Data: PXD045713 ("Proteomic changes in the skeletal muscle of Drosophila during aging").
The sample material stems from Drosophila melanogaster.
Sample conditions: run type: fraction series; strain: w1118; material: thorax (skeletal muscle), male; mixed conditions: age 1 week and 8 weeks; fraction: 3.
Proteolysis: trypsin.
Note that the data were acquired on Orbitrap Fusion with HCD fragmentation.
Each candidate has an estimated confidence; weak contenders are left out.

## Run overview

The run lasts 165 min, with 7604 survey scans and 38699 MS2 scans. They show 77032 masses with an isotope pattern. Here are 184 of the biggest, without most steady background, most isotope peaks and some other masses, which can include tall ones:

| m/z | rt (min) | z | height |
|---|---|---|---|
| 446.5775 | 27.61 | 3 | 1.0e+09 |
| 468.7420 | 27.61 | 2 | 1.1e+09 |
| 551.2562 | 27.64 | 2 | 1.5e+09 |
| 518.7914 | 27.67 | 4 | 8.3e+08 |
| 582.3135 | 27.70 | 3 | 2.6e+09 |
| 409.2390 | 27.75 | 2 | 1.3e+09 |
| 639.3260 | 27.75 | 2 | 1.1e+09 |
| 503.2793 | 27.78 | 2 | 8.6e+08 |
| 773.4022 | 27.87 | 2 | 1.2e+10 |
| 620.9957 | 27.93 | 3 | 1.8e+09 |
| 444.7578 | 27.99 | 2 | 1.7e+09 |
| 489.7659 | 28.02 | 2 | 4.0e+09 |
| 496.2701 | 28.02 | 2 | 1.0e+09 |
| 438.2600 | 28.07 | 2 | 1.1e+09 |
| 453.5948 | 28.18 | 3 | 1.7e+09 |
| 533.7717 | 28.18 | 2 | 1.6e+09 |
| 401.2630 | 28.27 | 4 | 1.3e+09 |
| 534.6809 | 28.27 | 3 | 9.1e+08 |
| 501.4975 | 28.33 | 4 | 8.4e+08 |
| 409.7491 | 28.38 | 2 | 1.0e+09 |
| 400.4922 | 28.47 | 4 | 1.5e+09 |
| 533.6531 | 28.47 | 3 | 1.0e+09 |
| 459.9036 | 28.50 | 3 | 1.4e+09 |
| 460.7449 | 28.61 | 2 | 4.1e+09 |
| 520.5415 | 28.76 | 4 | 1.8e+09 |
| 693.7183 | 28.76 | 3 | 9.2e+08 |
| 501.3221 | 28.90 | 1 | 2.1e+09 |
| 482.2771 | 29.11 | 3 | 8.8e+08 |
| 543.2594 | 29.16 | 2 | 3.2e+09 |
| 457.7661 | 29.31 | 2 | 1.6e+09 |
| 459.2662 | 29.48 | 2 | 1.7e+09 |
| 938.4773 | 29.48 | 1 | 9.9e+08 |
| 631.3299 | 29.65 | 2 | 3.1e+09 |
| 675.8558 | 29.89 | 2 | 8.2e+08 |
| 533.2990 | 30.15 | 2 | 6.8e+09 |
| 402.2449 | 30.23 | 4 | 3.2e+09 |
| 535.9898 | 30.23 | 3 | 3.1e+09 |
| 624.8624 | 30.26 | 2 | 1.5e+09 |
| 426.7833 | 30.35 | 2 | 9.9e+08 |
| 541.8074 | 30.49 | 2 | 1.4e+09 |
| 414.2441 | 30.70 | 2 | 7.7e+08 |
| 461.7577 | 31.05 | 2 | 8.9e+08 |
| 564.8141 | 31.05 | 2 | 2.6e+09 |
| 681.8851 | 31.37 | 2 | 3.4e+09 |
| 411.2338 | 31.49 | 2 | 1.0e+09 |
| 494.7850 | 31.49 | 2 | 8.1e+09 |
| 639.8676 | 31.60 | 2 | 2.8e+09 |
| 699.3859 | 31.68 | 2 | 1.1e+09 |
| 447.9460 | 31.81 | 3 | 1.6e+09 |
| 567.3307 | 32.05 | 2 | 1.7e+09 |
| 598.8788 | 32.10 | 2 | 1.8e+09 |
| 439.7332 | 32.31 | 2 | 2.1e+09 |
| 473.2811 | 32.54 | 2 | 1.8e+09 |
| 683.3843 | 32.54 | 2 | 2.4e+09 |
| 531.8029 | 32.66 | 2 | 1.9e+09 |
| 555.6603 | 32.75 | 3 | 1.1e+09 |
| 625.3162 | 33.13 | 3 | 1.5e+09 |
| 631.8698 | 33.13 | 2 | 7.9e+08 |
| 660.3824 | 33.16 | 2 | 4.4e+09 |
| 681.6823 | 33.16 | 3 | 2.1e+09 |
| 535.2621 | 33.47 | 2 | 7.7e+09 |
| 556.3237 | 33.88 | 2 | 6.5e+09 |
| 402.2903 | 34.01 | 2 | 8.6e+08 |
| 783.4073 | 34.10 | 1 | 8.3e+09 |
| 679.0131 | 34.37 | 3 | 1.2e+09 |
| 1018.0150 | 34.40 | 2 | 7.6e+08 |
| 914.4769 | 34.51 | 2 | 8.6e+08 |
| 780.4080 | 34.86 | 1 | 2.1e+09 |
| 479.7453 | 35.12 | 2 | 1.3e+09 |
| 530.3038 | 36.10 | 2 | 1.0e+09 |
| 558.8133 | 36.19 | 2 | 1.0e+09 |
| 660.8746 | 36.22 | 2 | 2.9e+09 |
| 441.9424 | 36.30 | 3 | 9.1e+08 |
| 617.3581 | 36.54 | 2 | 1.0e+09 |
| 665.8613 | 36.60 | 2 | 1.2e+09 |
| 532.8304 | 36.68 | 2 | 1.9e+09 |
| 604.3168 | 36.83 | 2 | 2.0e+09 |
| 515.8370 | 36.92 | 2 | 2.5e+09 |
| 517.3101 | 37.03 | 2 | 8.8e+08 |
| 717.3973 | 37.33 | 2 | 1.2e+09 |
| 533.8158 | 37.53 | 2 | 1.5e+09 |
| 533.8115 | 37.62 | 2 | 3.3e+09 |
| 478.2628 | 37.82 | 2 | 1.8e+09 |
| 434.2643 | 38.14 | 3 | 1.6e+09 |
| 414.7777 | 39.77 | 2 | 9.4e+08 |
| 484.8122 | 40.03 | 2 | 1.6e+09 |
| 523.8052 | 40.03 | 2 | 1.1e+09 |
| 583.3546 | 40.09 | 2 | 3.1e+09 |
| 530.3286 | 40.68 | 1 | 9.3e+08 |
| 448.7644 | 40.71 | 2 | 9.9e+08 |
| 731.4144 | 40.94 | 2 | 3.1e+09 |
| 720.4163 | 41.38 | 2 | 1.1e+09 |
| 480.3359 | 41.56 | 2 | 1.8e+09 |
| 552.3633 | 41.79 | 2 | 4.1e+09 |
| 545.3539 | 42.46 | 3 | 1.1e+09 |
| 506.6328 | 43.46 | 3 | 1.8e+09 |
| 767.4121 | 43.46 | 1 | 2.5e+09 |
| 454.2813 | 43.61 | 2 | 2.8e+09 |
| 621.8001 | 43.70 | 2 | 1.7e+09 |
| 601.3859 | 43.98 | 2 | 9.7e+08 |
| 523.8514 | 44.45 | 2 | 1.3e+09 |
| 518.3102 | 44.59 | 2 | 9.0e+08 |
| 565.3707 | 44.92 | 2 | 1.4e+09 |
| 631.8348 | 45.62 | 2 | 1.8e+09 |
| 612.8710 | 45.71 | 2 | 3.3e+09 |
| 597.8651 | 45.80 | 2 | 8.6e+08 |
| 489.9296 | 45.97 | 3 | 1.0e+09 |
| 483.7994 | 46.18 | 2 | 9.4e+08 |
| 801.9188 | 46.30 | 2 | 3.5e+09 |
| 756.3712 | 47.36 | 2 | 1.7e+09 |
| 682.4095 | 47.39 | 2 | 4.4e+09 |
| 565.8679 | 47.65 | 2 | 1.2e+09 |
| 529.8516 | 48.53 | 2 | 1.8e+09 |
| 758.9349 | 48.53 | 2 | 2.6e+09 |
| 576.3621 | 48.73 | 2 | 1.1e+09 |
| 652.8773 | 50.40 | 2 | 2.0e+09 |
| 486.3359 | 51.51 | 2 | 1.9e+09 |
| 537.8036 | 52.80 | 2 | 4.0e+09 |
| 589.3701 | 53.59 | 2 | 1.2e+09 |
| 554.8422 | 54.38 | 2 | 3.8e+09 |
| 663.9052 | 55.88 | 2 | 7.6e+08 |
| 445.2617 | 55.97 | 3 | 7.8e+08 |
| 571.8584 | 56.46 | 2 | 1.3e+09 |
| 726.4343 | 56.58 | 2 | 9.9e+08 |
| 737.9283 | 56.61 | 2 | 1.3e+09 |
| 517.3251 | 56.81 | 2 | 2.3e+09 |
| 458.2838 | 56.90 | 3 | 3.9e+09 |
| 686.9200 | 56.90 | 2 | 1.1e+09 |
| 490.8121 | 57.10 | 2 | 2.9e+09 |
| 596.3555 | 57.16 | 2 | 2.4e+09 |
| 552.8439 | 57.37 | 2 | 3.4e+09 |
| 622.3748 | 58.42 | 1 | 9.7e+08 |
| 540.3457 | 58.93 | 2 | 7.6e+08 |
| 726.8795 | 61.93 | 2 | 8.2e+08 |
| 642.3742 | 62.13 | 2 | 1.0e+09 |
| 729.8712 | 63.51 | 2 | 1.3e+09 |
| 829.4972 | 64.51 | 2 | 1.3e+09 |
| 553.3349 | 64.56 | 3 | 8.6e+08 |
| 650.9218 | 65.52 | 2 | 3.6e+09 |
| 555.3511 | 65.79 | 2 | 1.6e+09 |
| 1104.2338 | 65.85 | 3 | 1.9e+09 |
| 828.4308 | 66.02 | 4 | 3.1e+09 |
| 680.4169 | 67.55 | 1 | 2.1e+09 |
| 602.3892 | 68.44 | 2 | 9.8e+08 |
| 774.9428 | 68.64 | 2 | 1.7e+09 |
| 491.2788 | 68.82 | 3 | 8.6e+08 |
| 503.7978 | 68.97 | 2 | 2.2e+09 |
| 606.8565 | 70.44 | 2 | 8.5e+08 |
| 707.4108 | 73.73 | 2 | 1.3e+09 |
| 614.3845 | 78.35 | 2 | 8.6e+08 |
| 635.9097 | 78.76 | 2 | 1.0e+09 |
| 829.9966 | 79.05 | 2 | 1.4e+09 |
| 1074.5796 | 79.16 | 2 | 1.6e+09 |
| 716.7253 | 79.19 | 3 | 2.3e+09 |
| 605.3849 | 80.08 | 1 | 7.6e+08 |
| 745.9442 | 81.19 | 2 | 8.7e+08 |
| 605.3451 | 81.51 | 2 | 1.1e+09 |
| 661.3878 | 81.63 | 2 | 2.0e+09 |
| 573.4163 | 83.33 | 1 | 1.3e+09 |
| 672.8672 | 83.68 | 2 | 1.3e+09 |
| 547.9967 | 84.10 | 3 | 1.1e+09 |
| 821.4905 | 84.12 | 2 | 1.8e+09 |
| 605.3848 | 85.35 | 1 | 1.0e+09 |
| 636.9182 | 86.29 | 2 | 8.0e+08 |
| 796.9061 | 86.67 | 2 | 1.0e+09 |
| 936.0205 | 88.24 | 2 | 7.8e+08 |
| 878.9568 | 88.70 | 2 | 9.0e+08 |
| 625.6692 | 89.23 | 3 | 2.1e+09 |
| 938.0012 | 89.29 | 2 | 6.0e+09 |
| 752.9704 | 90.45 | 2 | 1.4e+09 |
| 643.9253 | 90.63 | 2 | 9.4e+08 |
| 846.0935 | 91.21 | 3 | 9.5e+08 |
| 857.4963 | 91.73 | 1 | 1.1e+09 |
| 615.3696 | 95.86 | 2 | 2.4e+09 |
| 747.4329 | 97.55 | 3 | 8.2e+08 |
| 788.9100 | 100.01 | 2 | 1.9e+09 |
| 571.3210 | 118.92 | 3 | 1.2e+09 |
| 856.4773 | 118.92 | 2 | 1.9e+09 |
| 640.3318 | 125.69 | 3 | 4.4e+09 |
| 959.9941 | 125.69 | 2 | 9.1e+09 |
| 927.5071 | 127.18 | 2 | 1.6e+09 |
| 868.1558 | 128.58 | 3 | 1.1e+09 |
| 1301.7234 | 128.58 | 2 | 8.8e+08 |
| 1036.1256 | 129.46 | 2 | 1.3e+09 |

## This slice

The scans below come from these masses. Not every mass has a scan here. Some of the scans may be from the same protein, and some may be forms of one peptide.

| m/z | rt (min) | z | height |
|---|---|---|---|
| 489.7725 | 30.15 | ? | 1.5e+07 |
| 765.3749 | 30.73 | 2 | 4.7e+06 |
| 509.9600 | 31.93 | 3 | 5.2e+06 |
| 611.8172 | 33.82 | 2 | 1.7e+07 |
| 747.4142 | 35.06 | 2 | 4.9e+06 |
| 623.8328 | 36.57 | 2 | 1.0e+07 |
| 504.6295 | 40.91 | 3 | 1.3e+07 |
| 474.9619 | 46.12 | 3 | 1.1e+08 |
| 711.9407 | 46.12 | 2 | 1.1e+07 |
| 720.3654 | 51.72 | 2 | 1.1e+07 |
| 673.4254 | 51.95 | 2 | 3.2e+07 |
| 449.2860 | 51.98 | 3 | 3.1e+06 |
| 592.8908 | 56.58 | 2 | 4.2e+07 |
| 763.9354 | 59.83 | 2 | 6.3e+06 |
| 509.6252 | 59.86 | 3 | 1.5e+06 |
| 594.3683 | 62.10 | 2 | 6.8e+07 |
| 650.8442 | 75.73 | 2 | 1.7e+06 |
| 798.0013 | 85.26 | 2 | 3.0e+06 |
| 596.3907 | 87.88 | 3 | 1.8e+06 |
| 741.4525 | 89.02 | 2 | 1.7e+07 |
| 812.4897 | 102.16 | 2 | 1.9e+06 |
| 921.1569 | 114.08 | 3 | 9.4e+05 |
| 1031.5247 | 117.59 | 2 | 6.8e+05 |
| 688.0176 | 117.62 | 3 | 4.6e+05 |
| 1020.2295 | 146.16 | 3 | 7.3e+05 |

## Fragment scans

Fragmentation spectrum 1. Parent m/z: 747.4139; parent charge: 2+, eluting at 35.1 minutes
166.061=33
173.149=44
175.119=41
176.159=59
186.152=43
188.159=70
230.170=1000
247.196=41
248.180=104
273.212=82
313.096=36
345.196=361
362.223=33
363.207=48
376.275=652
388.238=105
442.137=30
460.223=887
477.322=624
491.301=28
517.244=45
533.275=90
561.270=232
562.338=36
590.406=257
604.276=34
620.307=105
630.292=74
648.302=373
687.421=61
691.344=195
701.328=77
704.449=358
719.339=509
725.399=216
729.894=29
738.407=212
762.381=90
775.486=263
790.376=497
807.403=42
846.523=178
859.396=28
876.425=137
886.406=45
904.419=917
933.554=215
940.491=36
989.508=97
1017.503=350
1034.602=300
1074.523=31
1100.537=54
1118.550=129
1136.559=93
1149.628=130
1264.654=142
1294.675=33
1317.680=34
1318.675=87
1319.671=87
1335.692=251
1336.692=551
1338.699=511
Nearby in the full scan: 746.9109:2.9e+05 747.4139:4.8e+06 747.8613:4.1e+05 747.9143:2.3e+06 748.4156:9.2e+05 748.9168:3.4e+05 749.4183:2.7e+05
Interpretation: (+229.16)-DDTSAANITK(+229.16) (almost certain, 99%)
Annotated peaks:
230.170 → tag ion
345.196 → b1
376.275 → y1
460.223 → b2
477.322 → y2
533.275 → a3
561.270 → b3
590.406 → y3
620.307 → a4
630.292 → b4-H2O
648.302 → b4
687.421 → y4-NH3
691.344 → a5
701.328 → b5-H2O
704.449 → y4
719.339 → b5
738.407 → prec-H2O++
762.381 → a6
775.486 → y5
790.376 → b6
846.523 → y6
876.425 → a7
886.406 → b7-H2O
904.419 → b7
933.554 → y7
989.508 → a8
1017.503 → b8
1034.602 → y8
1100.537 → b9-H2O
1118.550 → b9
1149.628 → y9

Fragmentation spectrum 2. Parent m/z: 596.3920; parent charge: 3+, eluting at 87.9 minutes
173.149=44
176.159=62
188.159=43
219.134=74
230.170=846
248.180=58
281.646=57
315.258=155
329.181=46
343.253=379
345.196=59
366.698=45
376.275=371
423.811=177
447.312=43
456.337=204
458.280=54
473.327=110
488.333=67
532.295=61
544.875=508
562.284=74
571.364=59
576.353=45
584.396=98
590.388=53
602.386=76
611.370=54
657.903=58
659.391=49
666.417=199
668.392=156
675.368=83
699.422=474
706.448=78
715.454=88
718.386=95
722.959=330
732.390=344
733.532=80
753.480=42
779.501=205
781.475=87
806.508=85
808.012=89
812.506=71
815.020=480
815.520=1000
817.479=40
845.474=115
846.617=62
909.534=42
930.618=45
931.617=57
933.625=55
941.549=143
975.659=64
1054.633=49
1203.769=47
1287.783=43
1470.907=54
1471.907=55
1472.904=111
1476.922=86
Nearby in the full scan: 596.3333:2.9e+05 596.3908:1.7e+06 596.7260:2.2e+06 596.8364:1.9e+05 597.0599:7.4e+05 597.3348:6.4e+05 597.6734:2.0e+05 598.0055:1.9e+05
Interpretation: (+229.16)-LLDQIEK(+229.16)IK(+229.16) (about even, 55%) / (+229.16)-LLDQEIK(+229.16)IK(+229.16) (less likely, 15%) / something else (less likely, 30%)
These differ by one swap of neighbours.
Annotated peaks, assuming the first:
230.170 → tag ion
315.258 → a1
343.253 → b1
376.275 → y1
423.811 → y3++
456.337 → b2
488.333 → y4++
544.875 → y5++
571.364 → b3
590.388 → prec-H2O+++
657.903 → y7-NH3++
666.417 → y7++
699.422 → b4
706.448 → b8++
722.959 → y8++
812.506 → b5
846.617 → y3
941.549 → b6
975.659 → y4

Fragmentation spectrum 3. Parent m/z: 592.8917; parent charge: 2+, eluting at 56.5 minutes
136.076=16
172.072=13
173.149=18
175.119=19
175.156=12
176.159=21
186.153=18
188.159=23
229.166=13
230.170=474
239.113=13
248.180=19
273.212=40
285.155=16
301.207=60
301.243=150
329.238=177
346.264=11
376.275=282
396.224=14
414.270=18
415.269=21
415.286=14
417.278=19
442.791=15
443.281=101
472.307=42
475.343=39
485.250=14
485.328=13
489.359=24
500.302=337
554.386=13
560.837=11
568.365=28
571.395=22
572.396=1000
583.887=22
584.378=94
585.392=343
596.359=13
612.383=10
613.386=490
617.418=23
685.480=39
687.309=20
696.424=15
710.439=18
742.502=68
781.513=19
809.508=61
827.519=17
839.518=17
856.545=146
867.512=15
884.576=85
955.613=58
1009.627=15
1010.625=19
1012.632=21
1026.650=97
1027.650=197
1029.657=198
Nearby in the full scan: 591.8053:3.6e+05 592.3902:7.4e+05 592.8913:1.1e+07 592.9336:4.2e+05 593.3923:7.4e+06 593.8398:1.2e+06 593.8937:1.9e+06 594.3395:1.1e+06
Interpretation: (+229.16)-VNGIPVK(+229.16) (almost certain, 99%)
Annotated peaks:
172.072 → internal NG
230.170 → tag ion
285.155 → internal NGI
301.243 → a1
329.238 → b1
376.275 → y1
415.286 → a2
443.281 → b2
472.307 → a3
475.343 → y2
500.302 → b3
554.386 → y3-H2O
572.396 → y3
583.887 → prec-H2O++
584.378 → prec-NH3++
585.392 → a4
596.359 → b4-NH3
613.386 → b4
685.480 → y4
710.439 → b5
742.502 → y5
781.513 → a6
809.508 → b6
839.518 → y6-NH3
856.545 → y6

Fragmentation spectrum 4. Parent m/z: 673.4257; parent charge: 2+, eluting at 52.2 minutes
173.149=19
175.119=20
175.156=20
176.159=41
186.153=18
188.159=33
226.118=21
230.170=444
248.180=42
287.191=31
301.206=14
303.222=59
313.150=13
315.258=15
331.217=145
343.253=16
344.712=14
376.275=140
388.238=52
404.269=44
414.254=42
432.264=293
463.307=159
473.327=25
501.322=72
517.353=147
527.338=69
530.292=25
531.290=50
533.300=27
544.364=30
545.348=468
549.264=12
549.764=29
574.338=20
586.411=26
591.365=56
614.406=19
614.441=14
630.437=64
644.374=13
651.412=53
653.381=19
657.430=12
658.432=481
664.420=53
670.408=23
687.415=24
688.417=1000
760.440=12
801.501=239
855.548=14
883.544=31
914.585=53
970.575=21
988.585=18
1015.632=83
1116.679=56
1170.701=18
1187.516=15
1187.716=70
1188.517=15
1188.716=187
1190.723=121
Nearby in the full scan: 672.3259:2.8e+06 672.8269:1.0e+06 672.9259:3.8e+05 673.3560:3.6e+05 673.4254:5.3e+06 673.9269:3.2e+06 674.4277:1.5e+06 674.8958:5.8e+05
Interpretation: (+229.16)-TTILPQSK(+229.16) (almost certain, 99%)
Annotated peaks:
226.118 → internal PQ
230.170 → tag ion
303.222 → a1
313.150 → internal PQS
331.217 → b1
344.712 → y4++
376.275 → y1
404.269 → a2
414.254 → b2-H2O
432.264 → b2
463.307 → y2
517.353 → a3
527.338 → b3-H2O
545.348 → b3
574.338 → y3-NH3
591.365 → y3
630.437 → a4
658.432 → b4
664.420 → prec-H2O++
670.408 → y4-H2O
688.417 → y4
801.501 → y5
855.548 → a6
883.544 → b6
914.585 → y6
970.575 → b7
1015.632 → y7

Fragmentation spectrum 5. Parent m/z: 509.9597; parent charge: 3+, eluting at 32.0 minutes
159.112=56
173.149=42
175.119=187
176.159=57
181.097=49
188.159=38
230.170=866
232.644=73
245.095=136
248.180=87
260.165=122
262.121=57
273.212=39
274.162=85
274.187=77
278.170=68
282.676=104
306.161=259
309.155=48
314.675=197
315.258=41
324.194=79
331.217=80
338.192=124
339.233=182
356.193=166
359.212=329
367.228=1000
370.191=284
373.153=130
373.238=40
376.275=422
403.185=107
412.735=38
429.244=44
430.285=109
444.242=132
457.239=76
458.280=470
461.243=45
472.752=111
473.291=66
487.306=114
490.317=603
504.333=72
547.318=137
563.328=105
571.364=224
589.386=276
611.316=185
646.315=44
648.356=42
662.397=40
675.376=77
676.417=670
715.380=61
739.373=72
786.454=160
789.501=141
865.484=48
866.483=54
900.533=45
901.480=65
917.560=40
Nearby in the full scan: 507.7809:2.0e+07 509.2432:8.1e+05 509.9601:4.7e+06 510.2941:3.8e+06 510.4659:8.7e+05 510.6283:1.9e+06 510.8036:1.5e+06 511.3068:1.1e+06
Interpretation: (+229.16)-HPM(+15.99)QLSVNK(+229.16) (almost certain, 99%)
Annotated peaks:
230.170 → tag ion
232.644 → b2++
245.095 → internal PM(+15.99)
306.161 → b3++
339.233 → a1
367.228 → b1
370.191 → b4++
373.153 → internal PM(+15.99)Q
376.275 → y1
461.243 → b6-H2O++
473.291 → y2-NH3
490.317 → y2
547.318 → b3-CH4SO
589.386 → y3
611.316 → b3
675.376 → b4-CH4SO
676.417 → y4
739.373 → b4
789.501 → y5
900.533 → y6-NH3
917.560 → y6

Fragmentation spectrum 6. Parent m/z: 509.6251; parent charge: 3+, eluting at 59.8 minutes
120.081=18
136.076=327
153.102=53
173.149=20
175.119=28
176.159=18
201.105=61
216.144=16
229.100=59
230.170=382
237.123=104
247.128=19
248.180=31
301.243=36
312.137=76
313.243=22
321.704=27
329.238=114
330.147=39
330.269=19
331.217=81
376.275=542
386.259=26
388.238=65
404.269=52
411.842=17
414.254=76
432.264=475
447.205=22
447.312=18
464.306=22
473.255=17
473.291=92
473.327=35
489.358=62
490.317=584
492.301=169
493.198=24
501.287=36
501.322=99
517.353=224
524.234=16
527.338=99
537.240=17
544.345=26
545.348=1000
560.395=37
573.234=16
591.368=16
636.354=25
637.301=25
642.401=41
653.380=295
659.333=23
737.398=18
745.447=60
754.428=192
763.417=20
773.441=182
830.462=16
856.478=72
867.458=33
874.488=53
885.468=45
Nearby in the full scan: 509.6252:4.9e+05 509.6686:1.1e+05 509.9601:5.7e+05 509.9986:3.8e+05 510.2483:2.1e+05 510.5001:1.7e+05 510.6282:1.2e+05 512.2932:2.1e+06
Interpretation: (+229.16)-TTIPMTYNK(+229.16) (almost certain, 99%)
Annotated peaks:
136.076 → Imm-Y
201.105 → internal PM-CO
229.100 → internal PM
230.170 → tag ion
312.137 → internal PMT-H2O
330.147 → internal PMT
331.217 → b1
376.275 → y1
404.269 → a2
414.254 → b2-H2O
432.264 → b2
473.291 → y2-NH3
490.317 → y2
517.353 → a3
527.338 → b3-H2O
545.348 → b3
636.354 → y3-NH3
642.401 → b4
653.380 → y3
737.398 → y4-NH3
745.447 → a5
754.428 → y4
773.441 → b5
856.478 → b6-H2O
867.458 → y5-H2O
874.488 → b6
885.468 → y5

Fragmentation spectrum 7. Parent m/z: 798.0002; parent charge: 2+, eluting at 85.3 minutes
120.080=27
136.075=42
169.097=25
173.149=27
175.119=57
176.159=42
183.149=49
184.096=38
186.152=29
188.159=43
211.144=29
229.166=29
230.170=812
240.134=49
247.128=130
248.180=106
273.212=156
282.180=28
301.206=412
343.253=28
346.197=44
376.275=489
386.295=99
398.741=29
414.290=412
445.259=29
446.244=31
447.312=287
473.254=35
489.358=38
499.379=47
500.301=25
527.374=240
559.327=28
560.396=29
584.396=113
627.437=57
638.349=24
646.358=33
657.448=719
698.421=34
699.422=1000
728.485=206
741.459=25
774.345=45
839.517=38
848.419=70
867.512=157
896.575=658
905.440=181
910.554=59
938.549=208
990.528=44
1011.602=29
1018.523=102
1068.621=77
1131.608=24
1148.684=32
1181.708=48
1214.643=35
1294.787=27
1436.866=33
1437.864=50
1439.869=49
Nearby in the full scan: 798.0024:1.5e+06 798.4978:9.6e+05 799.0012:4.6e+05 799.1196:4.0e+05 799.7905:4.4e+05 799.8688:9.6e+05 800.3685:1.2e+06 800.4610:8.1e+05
Interpretation: (+229.16)-ALLGDPAAPIAK(+229.16) (almost certain, 99%)
Annotated peaks:
169.097 → internal PA
183.149 → internal PI-CO
211.144 → internal PI
230.170 → tag ion
240.134 → internal PAA
273.212 → a1
282.180 → internal API
301.206 → b1
376.275 → y1
386.295 → a2
414.290 → b2
447.312 → y2
499.379 → a3
527.374 → b3
560.396 → y3
584.396 → b4
657.448 → y4
699.422 → b5
728.485 → y5
839.517 → a7
867.512 → b7
896.575 → y7
910.554 → a8
938.549 → b8
1011.602 → y8
1068.621 → y9
1148.684 → b10
1181.708 → y10
1294.787 → y11

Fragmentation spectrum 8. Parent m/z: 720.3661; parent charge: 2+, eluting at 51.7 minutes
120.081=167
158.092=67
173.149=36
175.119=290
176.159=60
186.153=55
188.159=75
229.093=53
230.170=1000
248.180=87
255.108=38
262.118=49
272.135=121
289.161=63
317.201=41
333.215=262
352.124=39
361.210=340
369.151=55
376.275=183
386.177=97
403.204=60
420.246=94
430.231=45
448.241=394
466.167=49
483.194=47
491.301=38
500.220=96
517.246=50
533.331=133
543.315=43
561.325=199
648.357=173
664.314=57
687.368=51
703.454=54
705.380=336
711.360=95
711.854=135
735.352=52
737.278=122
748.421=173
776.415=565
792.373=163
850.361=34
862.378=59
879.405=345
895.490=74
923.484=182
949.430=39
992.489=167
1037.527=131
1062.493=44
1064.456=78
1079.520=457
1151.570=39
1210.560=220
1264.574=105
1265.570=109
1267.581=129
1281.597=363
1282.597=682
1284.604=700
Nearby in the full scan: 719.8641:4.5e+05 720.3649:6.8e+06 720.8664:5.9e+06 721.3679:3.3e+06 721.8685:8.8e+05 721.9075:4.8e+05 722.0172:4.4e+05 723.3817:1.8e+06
Interpretation: (+229.16)-MSISGAFNNNR (almost certain, 99%)
Annotated peaks:
120.081 → Imm-F
158.092 → y1-NH3
175.119 → y1
229.093 → internal NN
230.170 → tag ion
262.118 → internal FN
272.135 → y2-NH3
289.161 → y2
333.215 → a1
361.210 → b1
386.177 → y3-NH3
403.204 → y3
420.246 → a2
430.231 → b2-H2O
448.241 → b2
500.220 → y4-NH3
517.246 → y4
533.331 → a3
543.315 → b3-H2O
561.325 → b3
648.357 → b4
664.314 → y5
687.368 → b5-H2O
705.380 → b5
711.360 → prec-H2O++
711.854 → prec-NH3++
735.352 → y6
748.421 → a6
776.415 → b6
792.373 → y7
862.378 → y8-NH3
879.405 → y8
895.490 → a7
923.484 → b7
992.489 → y9
1037.527 → b8
1062.493 → y10-NH3
1079.520 → y10
1151.570 → b9

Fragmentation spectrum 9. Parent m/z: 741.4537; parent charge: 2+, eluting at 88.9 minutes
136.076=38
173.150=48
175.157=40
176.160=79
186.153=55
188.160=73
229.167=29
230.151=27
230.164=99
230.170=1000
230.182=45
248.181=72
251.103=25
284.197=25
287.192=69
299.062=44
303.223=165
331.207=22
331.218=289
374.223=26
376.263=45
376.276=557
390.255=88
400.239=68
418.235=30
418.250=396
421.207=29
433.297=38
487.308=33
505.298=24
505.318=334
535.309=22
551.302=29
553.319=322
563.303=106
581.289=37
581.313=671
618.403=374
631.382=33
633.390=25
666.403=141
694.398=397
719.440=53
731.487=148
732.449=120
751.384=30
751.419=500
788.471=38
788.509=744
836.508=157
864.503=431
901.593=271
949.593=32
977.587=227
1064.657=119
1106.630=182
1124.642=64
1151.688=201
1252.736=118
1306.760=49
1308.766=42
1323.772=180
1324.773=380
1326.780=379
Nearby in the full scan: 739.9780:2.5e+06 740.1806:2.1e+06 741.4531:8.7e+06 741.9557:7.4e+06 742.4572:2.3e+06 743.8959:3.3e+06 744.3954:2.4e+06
Interpretation: (+229.16)-GGRGHGLLEK(+229.16) (more likely than not, 75%) / something else (less likely, 25%)
Annotated peaks:
230.170 → tag ion
284.197 → internal GLL
287.192 → b1
376.276 → y1
487.308 → y2-H2O
505.318 → y2
618.403 → y3
666.403 → a5
694.398 → b5
731.487 → y4
732.449 → prec-H2O++
751.419 → b6
788.509 → y5
836.508 → a7
864.503 → b7
949.593 → a8
977.587 → b8
1106.630 → b9

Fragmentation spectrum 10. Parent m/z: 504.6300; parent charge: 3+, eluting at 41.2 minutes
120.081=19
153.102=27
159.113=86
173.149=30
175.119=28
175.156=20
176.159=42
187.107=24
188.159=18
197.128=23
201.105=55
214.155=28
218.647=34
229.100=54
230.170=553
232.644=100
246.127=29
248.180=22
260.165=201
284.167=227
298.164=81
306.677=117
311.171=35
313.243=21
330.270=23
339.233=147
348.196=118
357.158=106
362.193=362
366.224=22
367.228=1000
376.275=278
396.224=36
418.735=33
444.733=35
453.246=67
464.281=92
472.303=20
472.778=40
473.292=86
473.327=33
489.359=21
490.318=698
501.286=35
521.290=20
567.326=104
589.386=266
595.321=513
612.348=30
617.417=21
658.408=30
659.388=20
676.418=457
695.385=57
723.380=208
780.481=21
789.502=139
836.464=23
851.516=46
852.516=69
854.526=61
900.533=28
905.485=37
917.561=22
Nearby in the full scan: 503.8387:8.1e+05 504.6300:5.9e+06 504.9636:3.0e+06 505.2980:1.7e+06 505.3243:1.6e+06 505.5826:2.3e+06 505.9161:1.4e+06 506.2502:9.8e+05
Relative to scan 5, the neutral mass is about 15.99 Da lighter. Shared peaks include scan 5's b1, b2++, y1, y2, y3, y4, y5 and y6. Shifted by that mass, divided by the ion's charge: that scan's b3 to 595.321, b3++ to 298.164, b4 to 723.380, b4++ to 362.193.
Interpretation: (+229.16)-HPMQLSVNK(+229.16) (almost certain, 99%)
Annotated peaks:
159.113 → internal SV-CO
187.107 → internal SV
201.105 → internal PM-CO
229.100 → internal PM
230.170 → tag ion
232.644 → b2++
298.164 → b3++
339.233 → a1
357.158 → internal PMQ
362.193 → b4++
367.228 → b1
376.275 → y1
418.735 → b5++
453.246 → b6-H2O++
464.281 → b2
473.292 → y2-NH3
490.318 → y2
567.326 → a3
589.386 → y3
595.321 → b3
658.408 → y4-H2O
659.388 → y4-NH3
676.418 → y4
695.385 → a4
723.380 → b4
789.502 → y5
836.464 → b5
900.533 → y6-NH3
905.485 → b6-H2O
917.561 → y6

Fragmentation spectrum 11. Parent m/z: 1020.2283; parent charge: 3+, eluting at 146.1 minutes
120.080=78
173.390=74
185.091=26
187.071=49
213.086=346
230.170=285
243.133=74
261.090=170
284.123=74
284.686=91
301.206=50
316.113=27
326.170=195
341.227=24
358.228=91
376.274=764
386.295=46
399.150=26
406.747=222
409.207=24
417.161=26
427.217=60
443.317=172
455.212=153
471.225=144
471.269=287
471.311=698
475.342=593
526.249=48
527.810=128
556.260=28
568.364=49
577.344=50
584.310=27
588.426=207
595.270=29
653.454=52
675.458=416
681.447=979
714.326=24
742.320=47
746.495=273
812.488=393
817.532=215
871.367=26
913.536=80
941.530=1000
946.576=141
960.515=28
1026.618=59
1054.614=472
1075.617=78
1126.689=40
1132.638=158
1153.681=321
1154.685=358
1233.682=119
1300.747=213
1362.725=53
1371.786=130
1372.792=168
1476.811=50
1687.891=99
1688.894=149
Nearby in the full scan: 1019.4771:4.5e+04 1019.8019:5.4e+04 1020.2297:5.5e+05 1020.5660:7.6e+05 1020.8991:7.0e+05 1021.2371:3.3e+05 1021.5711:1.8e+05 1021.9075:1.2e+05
Interpretation: (+229.16)-AGLPLMELVFAPDLETGEEAASLVK(+229.16) (almost certain, 99%)
Annotated peaks:
120.080 → Imm-F
185.091 → internal PD-CO
187.071 → internal GE
213.086 → internal PD
230.170 → tag ion
243.133 → internal EL
261.090 → internal ME
284.123 → internal APD
301.206 → b1
316.113 → internal GEE
326.170 → internal PDL
358.228 → b2
376.274 → y1
417.161 → internal ETGE
443.317 → a3
455.212 → internal PDLE
471.225 → internal PLME
471.311 → b3
475.342 → y2
556.260 → internal PDLET
568.364 → b4
584.310 → internal PLMEL
588.426 → y3
653.454 → a5
675.458 → y4
681.447 → b5
746.495 → y5
812.488 → b6
817.532 → y6
913.536 → a7
941.530 → b7
946.576 → y7
1026.618 → a8
1054.614 → b8
1075.617 → y8
1132.638 → y9
1153.681 → b9
1154.685 → b9 iso1
1233.682 → y10
1300.747 → b10
1362.725 → y11
1371.786 → b11
1372.792 → b11 iso1
1687.891 → y14
1688.894 → y14 iso1

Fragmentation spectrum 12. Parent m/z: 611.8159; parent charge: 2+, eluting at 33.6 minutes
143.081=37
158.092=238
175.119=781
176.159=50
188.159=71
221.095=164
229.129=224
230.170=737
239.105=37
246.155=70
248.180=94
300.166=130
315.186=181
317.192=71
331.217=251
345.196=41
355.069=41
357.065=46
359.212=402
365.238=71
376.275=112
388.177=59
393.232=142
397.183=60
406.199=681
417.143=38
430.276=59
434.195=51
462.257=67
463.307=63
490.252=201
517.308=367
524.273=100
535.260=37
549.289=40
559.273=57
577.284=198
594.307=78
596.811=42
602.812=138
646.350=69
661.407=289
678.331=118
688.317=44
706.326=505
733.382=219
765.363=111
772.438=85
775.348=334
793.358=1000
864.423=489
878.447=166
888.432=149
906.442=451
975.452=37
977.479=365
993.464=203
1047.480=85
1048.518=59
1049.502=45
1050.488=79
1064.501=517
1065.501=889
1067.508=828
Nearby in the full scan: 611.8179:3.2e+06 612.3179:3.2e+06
Interpretation: (+229.16)-EMSESLAAR (almost certain, 99%)
Annotated peaks:
143.081 → internal AA
158.092 → y1-NH3
175.119 → y1
229.129 → y2-NH3
230.170 → tag ion
246.155 → y2
300.166 → y3-NH3
317.192 → y3
331.217 → a1
359.212 → b1
430.276 → y4
462.257 → a2
490.252 → b2
517.308 → y5
549.289 → a3
559.273 → b3-H2O
577.284 → b3
602.812 → prec-H2O++
646.350 → y6
678.331 → a4
688.317 → b4-H2O
706.326 → b4
733.382 → y7
765.363 → a5
775.348 → b5-H2O
793.358 → b5
864.423 → y8
878.447 → a6
888.432 → b6-H2O
906.442 → b6
977.479 → b7
1048.518 → b8

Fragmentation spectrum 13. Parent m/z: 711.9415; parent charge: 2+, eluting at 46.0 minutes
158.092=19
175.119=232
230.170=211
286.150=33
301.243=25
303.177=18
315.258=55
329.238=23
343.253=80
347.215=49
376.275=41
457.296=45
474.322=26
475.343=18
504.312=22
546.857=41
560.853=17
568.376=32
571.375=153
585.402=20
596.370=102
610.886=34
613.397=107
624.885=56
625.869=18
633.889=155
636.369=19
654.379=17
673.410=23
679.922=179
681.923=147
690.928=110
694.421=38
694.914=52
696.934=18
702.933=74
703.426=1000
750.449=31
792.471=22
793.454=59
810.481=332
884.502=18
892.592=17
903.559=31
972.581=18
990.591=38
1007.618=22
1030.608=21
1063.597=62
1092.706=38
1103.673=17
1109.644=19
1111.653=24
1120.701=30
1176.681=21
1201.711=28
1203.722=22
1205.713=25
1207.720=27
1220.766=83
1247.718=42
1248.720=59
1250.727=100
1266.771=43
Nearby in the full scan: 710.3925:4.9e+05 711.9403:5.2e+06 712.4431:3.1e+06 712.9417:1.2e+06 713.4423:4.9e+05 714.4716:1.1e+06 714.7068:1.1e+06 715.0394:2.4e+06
Interpretation: (+229.16)-INRPPLSLQR (almost certain, 99%)
Annotated peaks:
158.092 → y1-NH3
175.119 → y1
230.170 → tag ion
286.150 → y2-NH3
303.177 → y2
315.258 → a1
343.253 → b1
457.296 → b2
504.312 → b7++
560.853 → b8++
585.402 → a3
596.370 → b3-NH3
613.397 → b3
624.885 → b9++
636.369 → internal PPLSLQ
702.933 → prec-H2O++
703.426 → prec-NH3++
792.471 → y7-H2O
793.454 → y7-NH3
810.481 → y7
903.559 → b6-NH3
990.591 → b7-NH3
1007.618 → b7
1063.597 → y9-NH3
1092.706 → a8
1103.673 → b8-NH3
1120.701 → b8

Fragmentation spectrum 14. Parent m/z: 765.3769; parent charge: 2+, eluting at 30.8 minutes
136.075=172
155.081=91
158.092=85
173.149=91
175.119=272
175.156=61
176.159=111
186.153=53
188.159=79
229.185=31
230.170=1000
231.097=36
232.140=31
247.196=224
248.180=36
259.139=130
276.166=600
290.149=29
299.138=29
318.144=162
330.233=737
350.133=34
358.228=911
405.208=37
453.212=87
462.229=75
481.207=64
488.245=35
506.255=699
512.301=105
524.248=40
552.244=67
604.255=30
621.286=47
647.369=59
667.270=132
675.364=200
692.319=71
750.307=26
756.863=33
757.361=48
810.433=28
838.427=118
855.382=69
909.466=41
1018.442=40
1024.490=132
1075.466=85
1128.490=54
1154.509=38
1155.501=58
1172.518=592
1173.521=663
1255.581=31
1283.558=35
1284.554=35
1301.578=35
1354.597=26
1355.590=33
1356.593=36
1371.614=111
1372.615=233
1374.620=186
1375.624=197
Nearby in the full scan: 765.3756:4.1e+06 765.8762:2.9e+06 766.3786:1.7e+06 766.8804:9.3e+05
Interpretation: (+229.16)-QPGYYADTETR (almost certain, 99%)
Annotated peaks:
136.075 → Imm-Y
155.081 → internal PG
158.092 → y1-NH3
175.119 → y1
230.170 → tag ion
231.097 → internal TE
259.139 → y2-NH3
276.166 → y2
318.144 → internal PGY
330.233 → a1
350.133 → internal YAD
358.228 → b1
405.208 → y3
481.207 → internal PGYY
488.245 → y4-H2O
506.255 → y4
512.301 → b3
552.244 → internal PGYYA
604.255 → y5-NH3
621.286 → y5
647.369 → a4
667.270 → internal PGYYAD
675.364 → b4
692.319 → y6
756.863 → prec-NH3++
757.361 → prec-NH3++ iso1
810.433 → a5
838.427 → b5
855.382 → y7
909.466 → b6
1018.442 → y8
1024.490 → b7
1075.466 → y9
1154.509 → y10-H2O
1155.501 → y10-NH3
1172.518 → y10
1173.521 → y10 iso1

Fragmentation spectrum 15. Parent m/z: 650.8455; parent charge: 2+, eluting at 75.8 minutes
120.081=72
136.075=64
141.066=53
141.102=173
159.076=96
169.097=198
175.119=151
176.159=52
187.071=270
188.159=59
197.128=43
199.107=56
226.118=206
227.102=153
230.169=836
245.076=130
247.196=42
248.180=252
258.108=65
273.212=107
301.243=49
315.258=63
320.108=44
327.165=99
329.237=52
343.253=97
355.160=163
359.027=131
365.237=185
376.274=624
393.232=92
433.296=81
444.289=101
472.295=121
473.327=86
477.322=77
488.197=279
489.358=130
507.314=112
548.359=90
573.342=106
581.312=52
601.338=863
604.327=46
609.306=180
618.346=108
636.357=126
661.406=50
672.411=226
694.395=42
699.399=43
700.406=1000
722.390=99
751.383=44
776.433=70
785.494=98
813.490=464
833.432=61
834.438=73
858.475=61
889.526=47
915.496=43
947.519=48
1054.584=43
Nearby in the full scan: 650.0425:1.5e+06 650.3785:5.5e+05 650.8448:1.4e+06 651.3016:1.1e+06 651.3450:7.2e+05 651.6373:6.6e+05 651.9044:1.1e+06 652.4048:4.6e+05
Interpretation: (+229.16)-LEEVIPAGED (more likely than not, 80%) / something else (less likely, 20%)
Annotated peaks:
226.118 → internal PAG
230.169 → tag ion
245.076 → y2-H2O
258.108 → internal AGE
315.258 → a1
320.108 → y3
343.253 → b1
355.160 → internal PAGE
472.295 → b2
488.197 → y5
573.342 → a3
601.338 → b3
672.411 → a4
700.406 → b4
785.494 → a5
813.490 → b5

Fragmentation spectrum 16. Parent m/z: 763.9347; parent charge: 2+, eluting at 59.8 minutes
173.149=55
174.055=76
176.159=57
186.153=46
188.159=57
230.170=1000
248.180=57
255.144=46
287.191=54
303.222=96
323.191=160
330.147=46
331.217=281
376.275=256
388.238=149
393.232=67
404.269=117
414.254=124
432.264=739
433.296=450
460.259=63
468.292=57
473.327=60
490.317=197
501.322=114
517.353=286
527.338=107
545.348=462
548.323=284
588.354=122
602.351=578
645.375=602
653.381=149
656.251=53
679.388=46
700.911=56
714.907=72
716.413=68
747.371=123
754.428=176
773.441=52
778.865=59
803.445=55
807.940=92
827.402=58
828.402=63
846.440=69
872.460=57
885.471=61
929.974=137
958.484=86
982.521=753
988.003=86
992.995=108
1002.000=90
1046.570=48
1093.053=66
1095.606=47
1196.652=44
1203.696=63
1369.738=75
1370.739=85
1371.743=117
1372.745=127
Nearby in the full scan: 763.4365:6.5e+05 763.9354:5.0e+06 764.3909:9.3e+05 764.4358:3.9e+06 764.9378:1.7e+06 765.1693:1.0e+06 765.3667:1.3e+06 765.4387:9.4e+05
Same neutral mass as scan 6, in a different charge state and at about the same time. Shared peaks include that scan's b2, b3, b5, y1, y2, y3, y4 and y5.
Interpretation: (+229.16)-TTIPMTYNK(+229.16) (almost certain, 99%)
Annotated peaks:
230.170 → tag ion
303.222 → a1
330.147 → internal PMT
331.217 → b1
376.275 → y1
404.269 → a2
414.254 → b2-H2O
432.264 → b2
490.317 → y2
517.353 → a3
527.338 → b3-H2O
545.348 → b3
653.381 → y3
754.428 → y4
773.441 → b5
885.471 → y5
982.521 → y6
1095.606 → y7
1196.652 → y8

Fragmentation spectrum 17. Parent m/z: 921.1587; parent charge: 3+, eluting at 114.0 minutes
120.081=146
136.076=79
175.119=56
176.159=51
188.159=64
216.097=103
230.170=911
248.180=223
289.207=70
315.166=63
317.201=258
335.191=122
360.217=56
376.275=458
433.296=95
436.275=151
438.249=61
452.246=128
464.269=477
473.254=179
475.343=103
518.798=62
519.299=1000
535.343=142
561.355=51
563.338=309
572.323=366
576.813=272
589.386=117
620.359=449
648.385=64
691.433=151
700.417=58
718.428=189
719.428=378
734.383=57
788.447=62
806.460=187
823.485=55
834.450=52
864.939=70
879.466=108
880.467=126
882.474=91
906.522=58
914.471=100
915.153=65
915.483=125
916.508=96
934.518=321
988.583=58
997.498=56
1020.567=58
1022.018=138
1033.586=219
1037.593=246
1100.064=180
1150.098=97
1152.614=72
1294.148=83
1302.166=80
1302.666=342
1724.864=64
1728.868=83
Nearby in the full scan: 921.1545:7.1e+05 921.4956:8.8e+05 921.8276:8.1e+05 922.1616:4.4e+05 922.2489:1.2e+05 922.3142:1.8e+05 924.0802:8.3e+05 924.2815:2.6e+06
Interpretation: (+229.16)-SFVGVSQVFNSLDDYRENVK(+229.16) (almost certain, 99%)
Annotated peaks:
120.081 → Imm-F
136.076 → Imm-Y
216.097 → internal SQ
230.170 → tag ion
289.207 → a1
315.166 → internal VSQ
317.201 → b1
376.275 → y1
436.275 → a2
464.269 → b2
475.343 → y2
519.299 → y6++
535.343 → a3
563.338 → b3
576.813 → y7++
589.386 → y3
620.359 → b4
691.433 → a5
700.417 → y4-H2O
718.428 → y4
719.428 → b5
734.383 → y10++
788.447 → b6-H2O
806.460 → b6
864.939 → y12++
906.522 → a7
914.471 → y13++
915.153 → prec-H2O+++
915.483 → prec-NH3+++
916.508 → b7-H2O
934.518 → b7
1020.567 → y6-NH3
1022.018 → y15++
1033.586 → b8
1037.593 → y6
1100.064 → y17++
1152.614 → y7
1724.864 → b14
1728.868 → y12

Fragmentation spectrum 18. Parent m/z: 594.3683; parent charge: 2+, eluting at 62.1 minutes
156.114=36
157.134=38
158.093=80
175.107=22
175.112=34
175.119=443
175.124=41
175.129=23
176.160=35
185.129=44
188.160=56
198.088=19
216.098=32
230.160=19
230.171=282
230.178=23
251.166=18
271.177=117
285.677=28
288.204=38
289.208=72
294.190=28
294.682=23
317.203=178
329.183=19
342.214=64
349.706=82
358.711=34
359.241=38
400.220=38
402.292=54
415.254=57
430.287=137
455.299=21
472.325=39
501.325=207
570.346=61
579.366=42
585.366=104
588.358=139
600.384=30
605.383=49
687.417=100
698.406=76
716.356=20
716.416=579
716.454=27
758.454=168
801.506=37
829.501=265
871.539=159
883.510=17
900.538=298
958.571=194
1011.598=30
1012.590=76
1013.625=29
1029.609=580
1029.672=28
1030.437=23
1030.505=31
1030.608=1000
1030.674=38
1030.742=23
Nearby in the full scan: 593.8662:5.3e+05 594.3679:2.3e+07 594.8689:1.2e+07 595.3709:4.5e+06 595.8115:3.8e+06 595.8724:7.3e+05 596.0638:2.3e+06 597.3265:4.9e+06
Interpretation: (+229.16)-SLASQLALR (almost certain, 99%)
Annotated peaks:
157.134 → internal LA-CO
158.093 → y1-NH3
175.119 → y1
185.129 → internal LA
198.088 → internal SQ-H2O
216.098 → internal SQ
230.171 → tag ion
271.177 → y2-NH3
288.204 → y2
289.208 → a1
317.203 → b1
329.183 → internal SQL
342.214 → y3-NH3
359.241 → y3
400.220 → internal LASQ
402.292 → a2
430.287 → b2
455.299 → y4-NH3
472.325 → y4
501.325 → b3
570.346 → b4-H2O
585.366 → prec-H2O++
588.358 → b4
600.384 → y5
687.417 → y6
698.406 → b5-H2O
716.416 → b5
758.454 → y7
801.506 → a6
829.501 → b6
871.539 → y8
883.510 → b7-NH3
900.538 → b7
1013.625 → b8

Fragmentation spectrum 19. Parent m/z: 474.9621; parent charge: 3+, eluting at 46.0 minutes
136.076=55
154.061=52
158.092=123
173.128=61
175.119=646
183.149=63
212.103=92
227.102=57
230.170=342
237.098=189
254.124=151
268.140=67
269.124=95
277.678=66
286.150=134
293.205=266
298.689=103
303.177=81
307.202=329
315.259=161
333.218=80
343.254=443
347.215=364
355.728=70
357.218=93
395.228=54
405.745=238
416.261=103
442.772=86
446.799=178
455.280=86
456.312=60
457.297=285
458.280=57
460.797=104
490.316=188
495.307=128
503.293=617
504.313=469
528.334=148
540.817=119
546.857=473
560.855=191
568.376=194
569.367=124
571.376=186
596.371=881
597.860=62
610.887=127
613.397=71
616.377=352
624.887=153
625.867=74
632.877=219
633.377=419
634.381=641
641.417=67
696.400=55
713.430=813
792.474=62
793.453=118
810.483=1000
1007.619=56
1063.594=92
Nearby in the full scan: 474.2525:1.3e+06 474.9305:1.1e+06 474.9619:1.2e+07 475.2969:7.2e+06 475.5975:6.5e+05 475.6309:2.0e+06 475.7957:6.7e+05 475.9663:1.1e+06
The same neutral mass as scan 13, at another charge and at about the same time. Shared peaks include that scan's b3, b7, b7++, b8++, b9++, y1, y2 and y7.
Interpretation: (+229.16)-INRPPLSLQR (almost certain, 99%)
Annotated peaks:
158.092 → y1-NH3
175.119 → y1
230.170 → tag ion
286.150 → y2-NH3
298.689 → b3-NH3++
303.177 → y2
307.202 → b3++
315.259 → a1
343.254 → b1
347.215 → b4-NH3++
355.728 → b4++
357.218 → y6++
395.228 → internal PPLS
405.745 → y7++
416.261 → y3
457.297 → b2
460.797 → b6++
495.307 → b7-H2O++
503.293 → y4
504.313 → b7++
540.817 → y9++
560.855 → b8++
596.371 → b3-NH3
613.397 → b3
616.377 → y5
624.887 → b9++
696.400 → y6-NH3
713.430 → y6
792.474 → y7-H2O
793.453 → y7-NH3
810.483 → y7
1007.619 → b7
1063.594 → y9-NH3

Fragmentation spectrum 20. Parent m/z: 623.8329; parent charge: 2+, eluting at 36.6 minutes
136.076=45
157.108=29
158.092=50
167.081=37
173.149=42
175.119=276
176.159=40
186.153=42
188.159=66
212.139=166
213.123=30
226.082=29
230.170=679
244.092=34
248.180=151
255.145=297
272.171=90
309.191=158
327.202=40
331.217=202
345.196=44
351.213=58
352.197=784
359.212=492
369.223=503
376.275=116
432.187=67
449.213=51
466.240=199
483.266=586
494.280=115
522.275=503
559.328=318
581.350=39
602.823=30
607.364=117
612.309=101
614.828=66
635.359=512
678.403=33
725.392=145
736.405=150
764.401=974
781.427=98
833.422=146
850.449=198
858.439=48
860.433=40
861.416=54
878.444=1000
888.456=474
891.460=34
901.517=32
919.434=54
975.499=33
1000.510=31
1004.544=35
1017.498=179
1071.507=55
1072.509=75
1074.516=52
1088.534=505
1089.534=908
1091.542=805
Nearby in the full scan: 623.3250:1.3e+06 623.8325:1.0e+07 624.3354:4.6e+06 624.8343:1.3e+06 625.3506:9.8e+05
Interpretation: (+229.16)-EYLENPPR (almost certain, 99%)
Annotated peaks:
136.076 → Imm-Y
157.108 → y1-H2O
158.092 → y1-NH3
175.119 → y1
226.082 → internal EN-H2O
230.170 → tag ion
244.092 → internal EN
255.145 → y2-NH3
272.171 → y2
331.217 → a1
351.213 → y3-H2O
352.197 → y3-NH3
359.212 → b1
369.223 → y3
466.240 → y4-NH3
483.266 → y4
494.280 → a2
522.275 → b2
607.364 → a3
612.309 → y5
614.828 → prec-H2O++
635.359 → b3
725.392 → y6
736.405 → a4
764.401 → b4
850.449 → a5
860.433 → b5-H2O
861.416 → b5-NH3
878.444 → b5
888.456 → y7
975.499 → b6

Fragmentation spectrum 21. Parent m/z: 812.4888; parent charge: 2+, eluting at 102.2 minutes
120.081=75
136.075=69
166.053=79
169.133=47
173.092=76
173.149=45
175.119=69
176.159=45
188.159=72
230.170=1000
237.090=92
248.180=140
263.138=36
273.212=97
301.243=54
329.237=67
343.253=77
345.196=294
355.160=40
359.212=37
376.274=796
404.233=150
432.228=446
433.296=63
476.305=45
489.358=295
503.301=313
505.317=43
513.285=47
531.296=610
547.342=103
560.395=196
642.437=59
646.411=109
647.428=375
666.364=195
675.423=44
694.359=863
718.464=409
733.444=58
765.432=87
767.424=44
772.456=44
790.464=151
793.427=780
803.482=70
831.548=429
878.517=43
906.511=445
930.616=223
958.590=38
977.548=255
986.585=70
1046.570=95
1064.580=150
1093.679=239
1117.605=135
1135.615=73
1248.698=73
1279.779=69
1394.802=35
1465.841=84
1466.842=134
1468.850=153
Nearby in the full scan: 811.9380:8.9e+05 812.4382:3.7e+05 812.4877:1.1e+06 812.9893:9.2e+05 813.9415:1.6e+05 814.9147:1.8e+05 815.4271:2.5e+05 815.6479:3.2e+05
Interpretation: (+229.16)-DSVYVLASAIK(+229.16) (almost certain, 99%)
Annotated peaks:
136.075 → Imm-Y
230.170 → tag ion
263.138 → internal VY
345.196 → b1
376.274 → y1
404.233 → a2
432.228 → b2
489.358 → y2
503.301 → a3
513.285 → b3-H2O
531.296 → b3
547.342 → y8++
560.395 → y3
647.428 → y4
666.364 → a4
694.359 → b4
718.464 → y5
765.432 → a5
793.427 → b5
803.482 → prec-H2O++
831.548 → y6
878.517 → a6
906.511 → b6
930.616 → y7
977.548 → b7
1046.570 → b8-H2O
1064.580 → b8
1093.679 → y8
1117.605 → b9-H2O
1135.615 → b9
1248.698 → b10
1279.779 → y10

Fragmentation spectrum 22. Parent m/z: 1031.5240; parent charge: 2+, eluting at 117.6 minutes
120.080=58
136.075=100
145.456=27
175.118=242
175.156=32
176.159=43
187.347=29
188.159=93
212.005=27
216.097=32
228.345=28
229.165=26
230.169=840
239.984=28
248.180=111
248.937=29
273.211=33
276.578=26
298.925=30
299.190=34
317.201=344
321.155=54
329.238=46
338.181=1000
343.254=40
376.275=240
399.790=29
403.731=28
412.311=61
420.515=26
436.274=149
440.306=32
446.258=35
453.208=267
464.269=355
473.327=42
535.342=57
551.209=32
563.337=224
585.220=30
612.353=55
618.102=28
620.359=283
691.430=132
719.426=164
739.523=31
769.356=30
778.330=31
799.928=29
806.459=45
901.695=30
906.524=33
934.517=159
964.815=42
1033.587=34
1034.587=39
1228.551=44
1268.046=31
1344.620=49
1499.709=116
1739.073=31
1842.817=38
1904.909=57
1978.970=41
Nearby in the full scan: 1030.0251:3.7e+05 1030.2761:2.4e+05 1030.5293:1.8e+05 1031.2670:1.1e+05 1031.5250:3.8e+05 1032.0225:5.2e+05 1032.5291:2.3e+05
Compared with scan 17, the neutral mass is about 699.42 Da lighter. Recurring here: that scan's b1, b2, b3, b4, b5, b6, b7 and b8. Shifted by that mass: scan 17's y6 to 338.181 (y2 here).
Interpretation: (+229.16)-SFVGVSQVFNSLDDYR (almost certain, 99%)
Annotated peaks:
120.080 → Imm-F
136.075 → Imm-Y
175.118 → y1
216.097 → internal SQ
230.169 → tag ion
317.201 → b1
321.155 → y2-NH3
338.181 → y2
436.274 → a2
446.258 → b2-H2O
453.208 → y3
464.269 → b2
535.342 → a3
551.209 → y4-NH3
563.337 → b3
620.359 → b4
691.430 → a5
719.426 → b5
806.459 → b6
906.524 → a7
934.517 → b7
1033.587 → b8
1034.587 → b8 iso1
1499.709 → y13

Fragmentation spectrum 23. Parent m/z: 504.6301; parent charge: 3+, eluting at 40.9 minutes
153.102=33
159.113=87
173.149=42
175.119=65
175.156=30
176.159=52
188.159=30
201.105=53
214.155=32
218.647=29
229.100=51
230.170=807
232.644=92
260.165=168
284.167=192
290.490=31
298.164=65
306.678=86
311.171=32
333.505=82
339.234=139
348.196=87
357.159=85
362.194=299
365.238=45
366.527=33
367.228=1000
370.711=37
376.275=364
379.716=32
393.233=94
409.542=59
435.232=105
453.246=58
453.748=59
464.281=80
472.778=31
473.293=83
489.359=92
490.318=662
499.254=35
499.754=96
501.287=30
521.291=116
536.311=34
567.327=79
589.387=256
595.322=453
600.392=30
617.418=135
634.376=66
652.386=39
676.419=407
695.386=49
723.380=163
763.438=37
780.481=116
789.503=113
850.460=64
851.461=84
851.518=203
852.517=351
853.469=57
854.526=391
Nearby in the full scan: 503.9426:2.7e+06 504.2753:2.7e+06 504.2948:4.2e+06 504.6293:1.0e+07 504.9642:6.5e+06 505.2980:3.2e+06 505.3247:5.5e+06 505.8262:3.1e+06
Same precursor as scan 10 and at about the same time. The peaks in common include scan 10's b3++, b4, b4++, y1, y2, y3, y4 and y5.
Interpretation: (+229.16)-HPMQLSVNK(+229.16) (almost certain, 99%)
Annotated peaks:
201.105 → internal PM-CO
229.100 → internal PM
230.170 → tag ion
232.644 → b2++
298.164 → b3++
339.234 → a1
357.159 → internal PMQ
362.194 → b4++
367.228 → b1
376.275 → y1
453.246 → b6-H2O++
453.748 → b6-H2O++ iso1
464.281 → b2
473.293 → y2-NH3
490.318 → y2
567.327 → a3
589.387 → y3
595.322 → b3
676.419 → y4
695.386 → a4
723.380 → b4
789.503 → y5

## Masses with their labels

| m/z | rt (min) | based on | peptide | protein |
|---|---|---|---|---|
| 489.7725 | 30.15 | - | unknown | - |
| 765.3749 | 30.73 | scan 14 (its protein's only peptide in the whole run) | (+229.16)-QPGYYADTETR | Uncharacterized protein, isoform D (M9PEI0) (rests on one peptide) |
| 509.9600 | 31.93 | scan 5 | (+229.16)-HPM(+15.99)QLSVNK(+229.16) | Pld3 |
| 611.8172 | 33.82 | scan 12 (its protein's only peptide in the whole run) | (+229.16)-EMSESLAAR | CG5412 (rests on one peptide) |
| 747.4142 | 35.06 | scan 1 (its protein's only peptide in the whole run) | (+229.16)-DDTSAANITK(+229.16) | FAM21 (rests on one peptide) |
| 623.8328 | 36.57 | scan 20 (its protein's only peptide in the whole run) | (+229.16)-EYLENPPR | Nup54 (rests on one peptide) |
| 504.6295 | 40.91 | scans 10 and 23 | (+229.16)-HPMQLSVNK(+229.16) | Pld3 |
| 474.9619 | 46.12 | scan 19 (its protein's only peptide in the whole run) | (+229.16)-INRPPLSLQR | RpL18 (rests on one peptide) |
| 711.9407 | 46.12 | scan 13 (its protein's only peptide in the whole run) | (+229.16)-INRPPLSLQR | RpL18 (rests on one peptide) |
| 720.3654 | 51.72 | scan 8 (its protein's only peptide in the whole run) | (+229.16)-MSISGAFNNNR | Jhbp1 (rests on one peptide) |
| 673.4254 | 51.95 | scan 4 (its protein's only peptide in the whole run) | (+229.16)-TTILPQSK(+229.16) | MED22 (rests on one peptide) |
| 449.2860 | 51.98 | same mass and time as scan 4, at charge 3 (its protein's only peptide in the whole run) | (+229.16)-TTILPQSK(+229.16) | MED22 (rests on one peptide) |
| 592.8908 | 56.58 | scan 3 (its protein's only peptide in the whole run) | (+229.16)-VNGIPVK(+229.16) | rngo (rests on one peptide) |
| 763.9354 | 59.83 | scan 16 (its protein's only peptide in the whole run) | (+229.16)-TTIPMTYNK(+229.16) | Cyp6a21 (rests on one peptide) |
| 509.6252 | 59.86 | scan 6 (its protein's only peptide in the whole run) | (+229.16)-TTIPMTYNK(+229.16) | Cyp6a21 (rests on one peptide) |
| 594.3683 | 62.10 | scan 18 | (+229.16)-SLASQLALR | GIP |
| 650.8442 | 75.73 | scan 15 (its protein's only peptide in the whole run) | (+229.16)-LEEVIPAGED (uncertain) | Bet3, if the peptide is right (rests on one peptide) |
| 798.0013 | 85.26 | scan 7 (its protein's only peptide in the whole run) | (+229.16)-ALLGDPAAPIAK(+229.16) | HDAC4 (rests on one peptide) |
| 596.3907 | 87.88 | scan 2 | (+229.16)-LLDQIEK(+229.16)IK(+229.16) (uncertain) | - |
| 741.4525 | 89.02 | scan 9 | (+229.16)-GGRGHGLLEK(+229.16) (uncertain) | Pld3, if the peptide is right |
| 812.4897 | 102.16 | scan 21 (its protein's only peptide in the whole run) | (+229.16)-DSVYVLASAIK(+229.16) | Nmdar1 (rests on one peptide) |
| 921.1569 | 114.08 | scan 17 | (+229.16)-SFVGVSQVFNSLDDYRENVK(+229.16) | Sara |
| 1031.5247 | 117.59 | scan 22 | (+229.16)-SFVGVSQVFNSLDDYR | Sara |
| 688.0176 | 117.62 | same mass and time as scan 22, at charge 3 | (+229.16)-SFVGVSQVFNSLDDYR | Sara |
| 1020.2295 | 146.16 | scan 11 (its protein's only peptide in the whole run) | (+229.16)-AGLPLMELVFAPDLETGEEAASLVK(+229.16) | GatB (rests on one peptide) |

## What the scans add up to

- Scans 17 and 22: 2 peptides of Zinc finger FYVE domain-containing protein (Sara, Q960V6). These scans cover residues 73-92 of its 1343 residues.